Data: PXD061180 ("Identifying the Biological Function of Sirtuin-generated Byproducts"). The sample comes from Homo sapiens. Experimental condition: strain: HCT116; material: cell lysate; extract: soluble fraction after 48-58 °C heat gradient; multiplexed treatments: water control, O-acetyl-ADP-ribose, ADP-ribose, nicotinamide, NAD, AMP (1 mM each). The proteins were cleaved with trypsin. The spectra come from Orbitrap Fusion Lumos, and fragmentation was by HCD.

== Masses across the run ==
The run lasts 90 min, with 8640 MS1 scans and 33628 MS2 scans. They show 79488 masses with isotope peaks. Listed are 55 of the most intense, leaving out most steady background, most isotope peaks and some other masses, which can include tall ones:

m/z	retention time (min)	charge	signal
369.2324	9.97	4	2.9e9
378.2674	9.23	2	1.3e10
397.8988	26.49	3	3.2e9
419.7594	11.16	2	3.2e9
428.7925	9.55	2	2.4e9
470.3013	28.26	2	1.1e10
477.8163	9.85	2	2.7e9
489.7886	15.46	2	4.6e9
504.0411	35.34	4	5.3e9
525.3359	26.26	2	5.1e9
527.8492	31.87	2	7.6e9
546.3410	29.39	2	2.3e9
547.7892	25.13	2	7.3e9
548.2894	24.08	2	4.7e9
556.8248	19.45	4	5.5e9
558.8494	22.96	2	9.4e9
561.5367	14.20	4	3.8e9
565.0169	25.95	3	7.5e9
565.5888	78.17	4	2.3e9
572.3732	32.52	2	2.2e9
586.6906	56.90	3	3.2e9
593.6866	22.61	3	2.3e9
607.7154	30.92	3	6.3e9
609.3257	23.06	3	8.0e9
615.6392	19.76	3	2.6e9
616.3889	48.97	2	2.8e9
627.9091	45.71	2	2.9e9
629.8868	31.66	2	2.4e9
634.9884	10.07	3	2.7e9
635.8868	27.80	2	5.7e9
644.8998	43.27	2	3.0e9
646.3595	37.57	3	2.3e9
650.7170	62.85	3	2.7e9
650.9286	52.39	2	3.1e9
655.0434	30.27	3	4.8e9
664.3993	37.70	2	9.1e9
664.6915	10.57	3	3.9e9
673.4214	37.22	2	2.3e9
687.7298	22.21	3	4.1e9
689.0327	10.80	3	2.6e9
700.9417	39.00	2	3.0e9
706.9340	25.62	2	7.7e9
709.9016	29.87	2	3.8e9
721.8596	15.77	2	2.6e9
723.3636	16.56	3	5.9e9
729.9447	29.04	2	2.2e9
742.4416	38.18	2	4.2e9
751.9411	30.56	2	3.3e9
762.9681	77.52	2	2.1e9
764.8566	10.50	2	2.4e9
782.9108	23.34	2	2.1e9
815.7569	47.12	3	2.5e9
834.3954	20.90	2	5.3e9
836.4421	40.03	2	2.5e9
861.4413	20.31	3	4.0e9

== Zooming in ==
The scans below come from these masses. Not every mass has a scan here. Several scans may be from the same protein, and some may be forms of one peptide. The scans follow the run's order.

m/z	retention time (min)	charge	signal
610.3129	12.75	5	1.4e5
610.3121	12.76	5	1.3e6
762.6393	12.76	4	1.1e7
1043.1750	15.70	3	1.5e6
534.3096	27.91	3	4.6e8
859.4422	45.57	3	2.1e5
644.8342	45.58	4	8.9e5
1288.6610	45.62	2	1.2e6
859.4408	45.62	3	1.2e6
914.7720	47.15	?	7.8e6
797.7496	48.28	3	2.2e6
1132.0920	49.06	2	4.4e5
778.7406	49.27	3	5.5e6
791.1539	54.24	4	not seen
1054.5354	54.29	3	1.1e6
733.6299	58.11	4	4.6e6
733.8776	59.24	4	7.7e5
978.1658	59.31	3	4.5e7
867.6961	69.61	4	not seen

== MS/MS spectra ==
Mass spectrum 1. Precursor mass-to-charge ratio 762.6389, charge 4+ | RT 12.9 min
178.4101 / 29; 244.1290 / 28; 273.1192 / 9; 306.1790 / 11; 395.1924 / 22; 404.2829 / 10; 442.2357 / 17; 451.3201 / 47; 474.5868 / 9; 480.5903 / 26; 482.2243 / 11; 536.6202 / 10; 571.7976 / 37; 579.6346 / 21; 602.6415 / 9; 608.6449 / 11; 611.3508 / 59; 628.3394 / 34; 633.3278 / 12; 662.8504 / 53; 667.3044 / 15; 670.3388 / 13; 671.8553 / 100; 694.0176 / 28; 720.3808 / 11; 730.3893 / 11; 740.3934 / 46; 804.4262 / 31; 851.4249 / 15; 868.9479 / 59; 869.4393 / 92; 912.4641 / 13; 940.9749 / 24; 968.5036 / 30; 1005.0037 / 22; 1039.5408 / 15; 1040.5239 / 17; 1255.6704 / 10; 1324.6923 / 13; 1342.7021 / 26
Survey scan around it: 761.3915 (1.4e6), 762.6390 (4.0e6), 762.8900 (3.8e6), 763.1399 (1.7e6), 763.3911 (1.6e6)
Peptide call: (tmtpro)-REQSHAEISPPAESGQAVEEC(cam)K(tmtpro) [99%]
From: A-kinase anchor protein 12 (AKAP12, Q02952)
Labelled peaks: 451.3201 -> y1, 611.3508 -> y2, 306.1790 -> y2^2, 740.3934 -> y3, 869.4393 -> y4, 968.5036 -> y5, 1039.5408 -> y6, 571.7976 -> b7^2, 1255.6704 -> b8, 628.3394 -> b8^2, 1342.7021 -> b9, 671.8553 -> b9^2, 720.3808 -> b10^2, 480.5903 -> b10^3, 804.4262 -> b12^2, 536.6202 -> b12^3, 868.9479 -> b13^2, 579.6346 -> b13^3, 912.4641 -> b14^2, 608.6449 -> b14^3, 940.9749 -> b15^2, 1005.0037 -> b16^2, 670.3388 -> b16^3, 1040.5239 -> b17^2, 694.0176 -> b17^3, 851.4249 -> y4-H2O, 1324.6923 -> b9-H2O, 662.8504 -> b9-H2O^2, 273.1192 -> int(SGQ), 395.1924 -> int(PPAE), 482.2243 -> int(PPAES)

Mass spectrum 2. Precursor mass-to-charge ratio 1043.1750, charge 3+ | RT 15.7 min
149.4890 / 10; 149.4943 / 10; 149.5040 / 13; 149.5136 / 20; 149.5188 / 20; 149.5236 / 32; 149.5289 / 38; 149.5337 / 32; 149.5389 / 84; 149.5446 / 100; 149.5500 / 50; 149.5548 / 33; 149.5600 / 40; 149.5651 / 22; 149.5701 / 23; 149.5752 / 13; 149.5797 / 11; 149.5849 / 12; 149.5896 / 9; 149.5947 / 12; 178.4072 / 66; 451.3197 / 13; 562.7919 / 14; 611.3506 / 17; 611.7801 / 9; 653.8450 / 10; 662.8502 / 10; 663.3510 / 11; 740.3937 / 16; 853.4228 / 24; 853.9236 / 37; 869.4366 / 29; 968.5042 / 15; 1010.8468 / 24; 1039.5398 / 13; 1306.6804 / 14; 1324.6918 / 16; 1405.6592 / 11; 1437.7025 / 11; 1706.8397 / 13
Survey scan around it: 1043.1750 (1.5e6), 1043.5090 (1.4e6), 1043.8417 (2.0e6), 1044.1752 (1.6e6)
Against scan 1, this peptide measures about 79.98 Da heavier. The peaks in common include that scan's y1, y2, y3, y4, y5 and y6. Shifted by that mass, divided by the ion's charge: scan 1's b7^2 to 611.7801.
Peptide call: (tmtpro)-REQS(ph)HAEISPPAESGQAVEEC(cam)K(tmtpro) [70%]
From: A-kinase anchor protein 12 (AKAP12, Q02952), if the peptide is right
Labelled peaks: 451.3197 -> y1, 611.3506 -> y2, 740.3937 -> y3, 869.4366 -> y4, 968.5042 -> y5, 1039.5398 -> y6, 853.4228 -> y13^2, 611.7801 -> b7^2, 562.7919 -> b7-H3PO4^2, 1324.6918 -> b9-H3PO4, 662.8502 -> b9-H3PO4^2, 663.3510 -> b9-H3PO4^2 isotope, 853.9236 -> y13^2 isotope

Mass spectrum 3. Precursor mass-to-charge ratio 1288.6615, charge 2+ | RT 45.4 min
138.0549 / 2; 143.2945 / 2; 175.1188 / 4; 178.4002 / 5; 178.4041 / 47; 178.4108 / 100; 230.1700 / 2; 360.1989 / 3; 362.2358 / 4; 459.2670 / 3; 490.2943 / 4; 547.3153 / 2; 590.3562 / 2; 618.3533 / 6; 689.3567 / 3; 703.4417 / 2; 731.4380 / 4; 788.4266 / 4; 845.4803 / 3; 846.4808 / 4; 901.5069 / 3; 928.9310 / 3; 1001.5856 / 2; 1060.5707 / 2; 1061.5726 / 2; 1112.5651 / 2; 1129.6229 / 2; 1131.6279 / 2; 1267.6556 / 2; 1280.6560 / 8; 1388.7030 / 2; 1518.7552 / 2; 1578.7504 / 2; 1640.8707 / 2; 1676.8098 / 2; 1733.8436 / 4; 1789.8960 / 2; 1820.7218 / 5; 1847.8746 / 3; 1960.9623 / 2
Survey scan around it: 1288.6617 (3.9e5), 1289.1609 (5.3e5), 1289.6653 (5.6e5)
Peptide call: (tmtpro)-GQGALNSQEEEEVIVTEVGQR [99%]
From: A-kinase anchor protein 12 (AKAP12, Q02952)
Labelled peaks: 175.1188 -> y1, 360.1989 -> y3, 459.2670 -> y4, 689.3567 -> y6, 788.4266 -> y7, 901.5069 -> y8, 1129.6229 -> y10, 362.2358 -> b1, 490.2943 -> b2, 547.3153 -> b3, 618.3533 -> b4, 731.4380 -> b5, 845.4803 -> b6, 1060.5707 -> b8, 590.3562 -> a4, 703.4417 -> a5, 846.4808 -> b6 isotope, 1061.5726 -> b8 isotope

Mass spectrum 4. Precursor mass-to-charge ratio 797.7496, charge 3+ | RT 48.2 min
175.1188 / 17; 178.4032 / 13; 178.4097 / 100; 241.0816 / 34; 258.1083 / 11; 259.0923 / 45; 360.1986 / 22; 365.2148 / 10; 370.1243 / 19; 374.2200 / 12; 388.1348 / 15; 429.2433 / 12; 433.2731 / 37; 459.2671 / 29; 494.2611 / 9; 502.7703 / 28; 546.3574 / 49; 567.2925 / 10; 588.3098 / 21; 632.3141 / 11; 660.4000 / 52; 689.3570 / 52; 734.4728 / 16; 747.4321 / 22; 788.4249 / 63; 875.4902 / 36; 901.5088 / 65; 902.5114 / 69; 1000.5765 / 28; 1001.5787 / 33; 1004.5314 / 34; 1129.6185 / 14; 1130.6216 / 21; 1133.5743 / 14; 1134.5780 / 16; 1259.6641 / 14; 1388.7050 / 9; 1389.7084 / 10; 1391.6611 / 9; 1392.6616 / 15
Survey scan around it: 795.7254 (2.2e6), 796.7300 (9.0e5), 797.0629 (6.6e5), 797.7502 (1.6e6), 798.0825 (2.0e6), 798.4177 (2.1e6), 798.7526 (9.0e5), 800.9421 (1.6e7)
Compared with scan 3, the neutral mass is about 185.08 Da lighter. Shared peaks include scan 3's y1, y3, y4, y6, y7, y8 and y10. Shifted by that mass: scan 3's b4 to 433.2731 (b2 here), b5 to 546.3574 (b3 here), b6 to 660.4000 (b4 here), b8 to 875.4902 (b6 here).
Peptide call: (tmtpro)-GALNSQEEEEVIVTEVGQR [99%]
From: A-kinase anchor protein 12 (AKAP12, Q02952)
Labelled peaks: 175.1188 -> y1, 360.1986 -> y3, 459.2671 -> y4, 588.3098 -> y5, 689.3570 -> y6, 788.4249 -> y7, 901.5088 -> y8, 1000.5765 -> y9, 1129.6185 -> y10, 433.2731 -> b2, 546.3574 -> b3, 660.4000 -> b4, 747.4321 -> b5, 875.4902 -> b6, 1004.5314 -> b7, 1133.5743 -> b8, 1391.6611 -> b10, 241.0816 -> int(EE-H2O), 258.1083 -> int(QE), 259.0923 -> int(EE), 370.1243 -> int(EEE-H2O), 388.1348 -> int(EEE), 902.5114 -> y8 isotope, 1001.5787 -> y9 isotope, 1134.5780 -> b8 isotope

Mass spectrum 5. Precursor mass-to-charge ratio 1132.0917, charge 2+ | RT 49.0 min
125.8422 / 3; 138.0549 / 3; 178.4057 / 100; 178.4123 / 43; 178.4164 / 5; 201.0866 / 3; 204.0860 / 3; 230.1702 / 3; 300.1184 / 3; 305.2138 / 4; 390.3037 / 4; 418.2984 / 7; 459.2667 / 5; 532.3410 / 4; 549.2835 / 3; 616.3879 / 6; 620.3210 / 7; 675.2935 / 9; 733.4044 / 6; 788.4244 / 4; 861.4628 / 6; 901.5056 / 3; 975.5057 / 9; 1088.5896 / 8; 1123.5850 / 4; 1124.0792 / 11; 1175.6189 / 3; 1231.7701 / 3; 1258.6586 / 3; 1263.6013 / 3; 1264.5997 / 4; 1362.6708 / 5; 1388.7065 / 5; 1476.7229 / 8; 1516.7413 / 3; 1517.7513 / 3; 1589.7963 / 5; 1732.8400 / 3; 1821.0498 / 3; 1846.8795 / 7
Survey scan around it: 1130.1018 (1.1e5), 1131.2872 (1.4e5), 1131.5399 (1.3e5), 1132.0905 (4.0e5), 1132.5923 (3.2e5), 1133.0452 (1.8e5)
Against scan 4, this peptide measures about 128.06 Da lighter. Shared peaks include scan 4's y4, y7 and y8. Moved by the same mass: that scan's b3 to 418.2984 (b1 here), b4 to 532.3410 (b2 here), b10 to 1263.6013 (b8 here).
Peptide call: (tmtpro)-LNSQEEEEVIVTEVGQR [90%]
From: A-kinase anchor protein 12 (AKAP12, Q02952)
Labelled peaks: 459.2667 -> y4, 788.4244 -> y7, 901.5056 -> y8, 1258.6586 -> y11, 1516.7413 -> y13, 418.2984 -> b1, 532.3410 -> b2, 1263.6013 -> b8, 1362.6708 -> b9, 390.3037 -> a1, 1123.5850 -> precursor-NH3^2, 305.2138 -> tag ion, 1124.0792 -> precursor-NH3^2 isotope, 1264.5997 -> b8 isotope, 1517.7513 -> y13 isotope

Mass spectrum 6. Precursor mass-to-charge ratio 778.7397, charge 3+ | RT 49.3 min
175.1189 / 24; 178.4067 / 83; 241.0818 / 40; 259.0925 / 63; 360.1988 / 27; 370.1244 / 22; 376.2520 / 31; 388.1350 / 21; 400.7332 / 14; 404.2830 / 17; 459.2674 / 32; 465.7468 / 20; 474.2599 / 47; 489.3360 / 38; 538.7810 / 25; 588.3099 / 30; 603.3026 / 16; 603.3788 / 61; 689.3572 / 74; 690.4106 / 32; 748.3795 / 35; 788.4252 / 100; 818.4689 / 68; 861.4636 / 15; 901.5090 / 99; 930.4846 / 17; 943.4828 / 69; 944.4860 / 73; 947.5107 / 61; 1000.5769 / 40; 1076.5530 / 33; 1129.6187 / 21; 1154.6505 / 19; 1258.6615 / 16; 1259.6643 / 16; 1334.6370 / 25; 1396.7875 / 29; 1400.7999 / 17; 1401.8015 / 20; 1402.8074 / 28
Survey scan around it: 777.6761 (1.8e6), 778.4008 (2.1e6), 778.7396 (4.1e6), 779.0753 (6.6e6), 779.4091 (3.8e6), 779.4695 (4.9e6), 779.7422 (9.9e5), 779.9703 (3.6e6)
Relative to scan 4, the neutral mass is about 57.03 Da lighter. The peaks in common include that scan's y3, y4, y5, y6, y7, y8, y9 and y10. Shifted by that mass: that scan's b2 to 376.2520 (b1 here), b3 to 489.3360 (b2 here), b4 to 603.3788 (b3 here), b5 to 690.4106 (b4 here), b6 to 818.4689 (b5 here).
Peptide call: (tmtpro)-ALNSQEEEEVIVTEVGQR [99%]
From: A-kinase anchor protein 12 (AKAP12, Q02952)
Labelled peaks: 175.1189 -> y1, 360.1988 -> y3, 459.2674 -> y4, 588.3099 -> y5, 689.3572 -> y6, 788.4252 -> y7, 901.5090 -> y8, 1000.5769 -> y9, 1129.6187 -> y10, 1258.6615 -> y11, 376.2520 -> b1, 489.3360 -> b2, 603.3788 -> b3, 690.4106 -> b4, 818.4689 -> b5, 947.5107 -> b6, 1076.5530 -> b7, 1334.6370 -> b9, 930.4846 -> b6-NH3, 241.0818 -> int(EE-H2O), 259.0925 -> int(EE), 370.1244 -> int(EEE-H2O), 388.1350 -> int(EEE), 1259.6643 -> y11 isotope

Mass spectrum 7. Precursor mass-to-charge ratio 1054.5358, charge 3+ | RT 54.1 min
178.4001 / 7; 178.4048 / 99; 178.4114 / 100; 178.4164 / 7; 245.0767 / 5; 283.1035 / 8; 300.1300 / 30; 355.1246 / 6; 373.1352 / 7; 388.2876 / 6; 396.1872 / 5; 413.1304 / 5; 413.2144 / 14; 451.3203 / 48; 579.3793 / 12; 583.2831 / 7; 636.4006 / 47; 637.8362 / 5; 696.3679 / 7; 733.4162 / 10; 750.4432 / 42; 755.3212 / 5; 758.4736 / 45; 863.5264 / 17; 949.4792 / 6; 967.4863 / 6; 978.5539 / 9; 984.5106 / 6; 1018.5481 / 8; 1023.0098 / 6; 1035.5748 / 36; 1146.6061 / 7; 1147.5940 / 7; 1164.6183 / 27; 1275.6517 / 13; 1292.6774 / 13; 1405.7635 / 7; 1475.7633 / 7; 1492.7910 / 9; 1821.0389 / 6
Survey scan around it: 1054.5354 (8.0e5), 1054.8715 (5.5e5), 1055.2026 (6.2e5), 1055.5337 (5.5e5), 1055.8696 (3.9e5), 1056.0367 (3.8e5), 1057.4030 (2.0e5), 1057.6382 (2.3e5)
Peptide call: NGQLSTINGVAEQDELSLQEGDLNGQK(tmtpro) [99%]
From: A-kinase anchor protein 12 (AKAP12, Q02952)
Labelled peaks: 451.3203 -> y1, 579.3793 -> y2, 636.4006 -> y3, 750.4432 -> y4, 863.5264 -> y5, 978.5539 -> y6, 1035.5748 -> y7, 1164.6183 -> y8, 1292.6774 -> y9, 1405.7635 -> y10, 1492.7910 -> y11, 300.1300 -> b3, 413.2144 -> b4, 984.5106 -> b10, 733.4162 -> y4-NH3, 1018.5481 -> y7-NH3, 1146.6061 -> y8-H2O, 1147.5940 -> y8-NH3, 1275.6517 -> y9-NH3, 637.8362 -> y9-H2O^2, 1475.7633 -> y11-NH3, 283.1035 -> b3-NH3, 396.1872 -> b4-NH3, 583.2831 -> b6-H2O, 696.3679 -> b7-H2O, 967.4863 -> b10-NH3, 245.0767 -> int(DE), 355.1246 -> int(EQD-H2O), 373.1352 -> int(EQD)

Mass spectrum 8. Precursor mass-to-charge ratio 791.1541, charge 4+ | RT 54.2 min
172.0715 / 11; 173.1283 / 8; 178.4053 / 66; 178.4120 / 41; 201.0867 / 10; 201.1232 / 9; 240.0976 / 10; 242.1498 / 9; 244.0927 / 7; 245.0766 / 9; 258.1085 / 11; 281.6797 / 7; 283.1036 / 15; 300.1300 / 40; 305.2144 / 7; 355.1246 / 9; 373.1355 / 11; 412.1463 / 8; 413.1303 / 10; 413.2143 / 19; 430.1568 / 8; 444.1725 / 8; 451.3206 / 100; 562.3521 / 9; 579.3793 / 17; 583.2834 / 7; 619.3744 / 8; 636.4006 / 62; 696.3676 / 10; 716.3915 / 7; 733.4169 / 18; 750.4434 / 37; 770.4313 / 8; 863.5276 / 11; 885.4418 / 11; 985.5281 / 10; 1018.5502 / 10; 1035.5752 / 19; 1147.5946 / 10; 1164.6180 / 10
Same neutral mass as scan 7, at another charge and at about the same time. Shared peaks include scan 7's b4, y1, y2, y3, y4, y5, y7 and y8.
Peptide call: NGQLSTINGVAEQDELSLQEGDLNGQK(tmtpro) [90%]
From: A-kinase anchor protein 12 (AKAP12, Q02952)
Labelled peaks: 451.3206 -> y1, 579.3793 -> y2, 636.4006 -> y3, 750.4434 -> y4, 863.5276 -> y5, 1035.5752 -> y7, 1164.6180 -> y8, 172.0715 -> b2, 300.1300 -> b3, 413.2143 -> b4, 885.4418 -> b9, 562.3521 -> y2-NH3, 281.6797 -> y2-NH3^2, 619.3744 -> y3-NH3, 733.4169 -> y4-NH3, 1018.5502 -> y7-NH3, 1147.5946 -> y8-NH3, 283.1036 -> b3-NH3, 583.2834 -> b6-H2O, 696.3676 -> b7-H2O, 173.1283 -> int(LS-CO), 201.0867 -> int(AE), 201.1232 -> int(LS), 240.0976 -> int(EQ-H2O), 242.1498 -> int(QL), 244.0927 -> int(QD), 245.0766 -> int(DE), 258.1085 -> int(EQ), 355.1246 -> int(EQD-H2O), 373.1355 -> int(EQD), 430.1568 -> int(QEGD), 444.1725 -> int(AEQD), 305.2144 -> tag ion

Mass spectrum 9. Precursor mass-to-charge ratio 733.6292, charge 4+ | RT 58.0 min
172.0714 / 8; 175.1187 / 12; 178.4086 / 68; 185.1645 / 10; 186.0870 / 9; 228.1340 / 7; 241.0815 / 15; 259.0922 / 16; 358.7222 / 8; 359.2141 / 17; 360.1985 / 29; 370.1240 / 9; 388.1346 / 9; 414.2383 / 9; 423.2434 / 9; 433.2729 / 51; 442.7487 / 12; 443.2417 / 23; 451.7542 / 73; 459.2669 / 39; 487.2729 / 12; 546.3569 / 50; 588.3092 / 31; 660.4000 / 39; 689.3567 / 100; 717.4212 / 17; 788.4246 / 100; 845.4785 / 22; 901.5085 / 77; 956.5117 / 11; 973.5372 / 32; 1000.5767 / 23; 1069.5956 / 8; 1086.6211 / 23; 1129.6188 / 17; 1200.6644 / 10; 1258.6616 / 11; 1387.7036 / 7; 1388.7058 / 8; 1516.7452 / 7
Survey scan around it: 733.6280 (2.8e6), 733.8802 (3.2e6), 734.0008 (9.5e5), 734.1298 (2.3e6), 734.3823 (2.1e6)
Compared with scan 3, this peptide measures about 355.18 Da heavier. Shared peaks include that scan's y1, y3, y4, y6, y7, y8 and y10. Moved by the same mass: that scan's b1 to 717.4212 (b5 here), b2 to 845.4785 (b6 here), b4 to 973.5372 (b8 here), b5 to 1086.6211 (b9 here), b6 to 1200.6644 (b10 here).
Peptide call: (tmtpro)-GALNGQGALNSQEEEEVIVTEVGQR [99%]
From: A-kinase anchor protein 12 (AKAP12, Q02952)
Labelled peaks: 175.1187 -> y1, 360.1985 -> y3, 459.2669 -> y4, 588.3092 -> y5, 689.3567 -> y6, 788.4246 -> y7, 901.5085 -> y8, 1000.5767 -> y9, 1129.6188 -> y10, 1258.6616 -> y11, 1387.7036 -> y12, 1516.7452 -> y13, 433.2729 -> b2, 546.3569 -> b3, 660.4000 -> b4, 717.4212 -> b5, 845.4785 -> b6, 973.5372 -> b8, 1086.6211 -> b9, 1200.6644 -> b10, 442.7487 -> y8-NH3^2, 956.5117 -> b8-NH3, 1069.5956 -> b9-NH3, 172.0714 -> int(NG), 186.0870 -> int(GQ), 228.1340 -> int(LN), 241.0815 -> int(EE-H2O), 259.0922 -> int(EE), 370.1240 -> int(EEE-H2O), 388.1346 -> int(EEE), 1388.7058 -> y12 isotope

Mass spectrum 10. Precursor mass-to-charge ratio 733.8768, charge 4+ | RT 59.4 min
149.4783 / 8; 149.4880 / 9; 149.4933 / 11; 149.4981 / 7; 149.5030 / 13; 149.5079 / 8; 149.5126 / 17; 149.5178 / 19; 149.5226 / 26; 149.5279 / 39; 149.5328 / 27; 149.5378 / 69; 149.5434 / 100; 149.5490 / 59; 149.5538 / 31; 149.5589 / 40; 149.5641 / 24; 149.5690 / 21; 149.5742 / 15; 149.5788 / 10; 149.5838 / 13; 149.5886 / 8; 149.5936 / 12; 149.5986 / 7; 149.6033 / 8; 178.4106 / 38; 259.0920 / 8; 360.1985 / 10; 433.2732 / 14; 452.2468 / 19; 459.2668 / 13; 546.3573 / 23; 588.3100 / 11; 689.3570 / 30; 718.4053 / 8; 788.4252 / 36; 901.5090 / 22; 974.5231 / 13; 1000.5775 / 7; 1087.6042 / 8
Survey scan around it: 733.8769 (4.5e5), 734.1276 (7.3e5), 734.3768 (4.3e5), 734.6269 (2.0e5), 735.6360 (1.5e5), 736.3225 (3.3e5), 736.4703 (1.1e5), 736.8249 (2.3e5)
Against scan 9, the neutral mass is about 0.99 Da heavier. Shared peaks include that scan's b3, y3, y4, y5, y6, y7, y8 and y9. Moved by the same mass: that scan's b5 to 718.4053, b8 to 974.5231, b9 to 1087.6042.
Peptide call: (tmtpro)-GALN(deam)GQGALNSQEEEEVIVTEVGQR [95%]
From: A-kinase anchor protein 12 (AKAP12, Q02952)
Labelled peaks: 360.1985 -> y3, 459.2668 -> y4, 588.3100 -> y5, 689.3570 -> y6, 788.4252 -> y7, 901.5090 -> y8, 1000.5775 -> y9, 433.2732 -> b2, 546.3573 -> b3, 718.4053 -> b5, 974.5231 -> b8, 1087.6042 -> b9

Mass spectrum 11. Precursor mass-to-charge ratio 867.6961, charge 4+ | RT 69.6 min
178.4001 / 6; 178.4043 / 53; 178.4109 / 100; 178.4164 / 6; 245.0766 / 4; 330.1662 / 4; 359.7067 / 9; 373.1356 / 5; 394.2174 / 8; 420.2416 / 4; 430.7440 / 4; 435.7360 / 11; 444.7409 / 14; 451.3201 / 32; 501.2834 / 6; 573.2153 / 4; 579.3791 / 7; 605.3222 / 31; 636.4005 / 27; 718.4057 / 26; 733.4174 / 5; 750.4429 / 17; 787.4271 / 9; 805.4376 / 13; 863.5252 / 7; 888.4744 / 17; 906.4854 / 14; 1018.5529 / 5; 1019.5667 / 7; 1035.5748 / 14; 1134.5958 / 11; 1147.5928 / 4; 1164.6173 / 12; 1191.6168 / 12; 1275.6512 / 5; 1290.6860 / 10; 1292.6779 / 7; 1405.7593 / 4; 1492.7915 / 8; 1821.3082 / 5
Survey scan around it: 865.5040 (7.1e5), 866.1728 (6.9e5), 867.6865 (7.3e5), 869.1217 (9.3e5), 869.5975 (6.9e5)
Peptide call: (tmtpro)-N(deam)GQLSTINGVAEQDELSLQEGDLNGQK(tmtpro) isolated at M+1 [90%]
From: A-kinase anchor protein 12 (AKAP12, Q02952)
Labelled peaks: 451.3201 -> y1, 579.3791 -> y2, 636.4005 -> y3, 750.4429 -> y4, 863.5252 -> y5, 1035.5748 -> y7, 1164.6173 -> y8, 1292.6779 -> y9, 1405.7593 -> y10, 1492.7915 -> y11, 420.2416 -> b1, 605.3222 -> b3, 718.4057 -> b4, 805.4376 -> b5, 906.4854 -> b6, 1019.5667 -> b7, 733.4174 -> y4-NH3, 1018.5529 -> y7-NH3, 1147.5928 -> y8-NH3, 1275.6512 -> y9-NH3, 787.4271 -> b5-H2O, 888.4744 -> b6-H2O, 245.0766 -> int(DE), 330.1662 -> int(ELS), 373.1356 -> int(EQD)

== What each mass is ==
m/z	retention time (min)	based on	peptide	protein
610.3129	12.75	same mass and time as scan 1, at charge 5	(tmtpro)-REQSHAEISPPAESGQAVEEC(cam)K(tmtpro)	AKAP12
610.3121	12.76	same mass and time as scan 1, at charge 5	(tmtpro)-REQSHAEISPPAESGQAVEEC(cam)K(tmtpro)	AKAP12
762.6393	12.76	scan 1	(tmtpro)-REQSHAEISPPAESGQAVEEC(cam)K(tmtpro)	AKAP12
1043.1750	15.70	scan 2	(tmtpro)-REQS(ph)HAEISPPAESGQAVEEC(cam)K(tmtpro) (uncertain)	AKAP12, if the peptide is right
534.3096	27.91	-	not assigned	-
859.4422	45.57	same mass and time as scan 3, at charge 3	(tmtpro)-GQGALNSQEEEEVIVTEVGQR	AKAP12
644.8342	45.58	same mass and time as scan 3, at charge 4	(tmtpro)-GQGALNSQEEEEVIVTEVGQR	AKAP12
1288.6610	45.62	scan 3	(tmtpro)-GQGALNSQEEEEVIVTEVGQR	AKAP12
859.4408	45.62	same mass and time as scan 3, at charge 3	(tmtpro)-GQGALNSQEEEEVIVTEVGQR	AKAP12
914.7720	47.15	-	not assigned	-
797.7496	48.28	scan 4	(tmtpro)-GALNSQEEEEVIVTEVGQR	AKAP12
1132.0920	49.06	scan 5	(tmtpro)-LNSQEEEEVIVTEVGQR	AKAP12
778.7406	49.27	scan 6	(tmtpro)-ALNSQEEEEVIVTEVGQR	AKAP12
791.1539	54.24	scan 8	NGQLSTINGVAEQDELSLQEGDLNGQK(tmtpro)	AKAP12
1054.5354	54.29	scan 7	NGQLSTINGVAEQDELSLQEGDLNGQK(tmtpro)	AKAP12
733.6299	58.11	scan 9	(tmtpro)-GALNGQGALNSQEEEEVIVTEVGQR	AKAP12
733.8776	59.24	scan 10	(tmtpro)-GALN(deam)GQGALNSQEEEEVIVTEVGQR	AKAP12
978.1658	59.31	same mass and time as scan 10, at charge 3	(tmtpro)-GALN(deam)GQGALNSQEEEEVIVTEVGQR	AKAP12
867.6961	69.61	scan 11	(tmtpro)-N(deam)GQLSTINGVAEQDELSLQEGDLNGQK(tmtpro) isolated at M+1	AKAP12

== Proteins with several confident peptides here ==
- Scans 1, 3, 4, 5, 6, 7, 8, 9, 10 and 11: 7 peptides of A-kinase anchor protein 12 (AKAP12, Q02952). These scans cover residues 59-110 and 245-266 of its 1782 residues. Scan 2 may belong here too.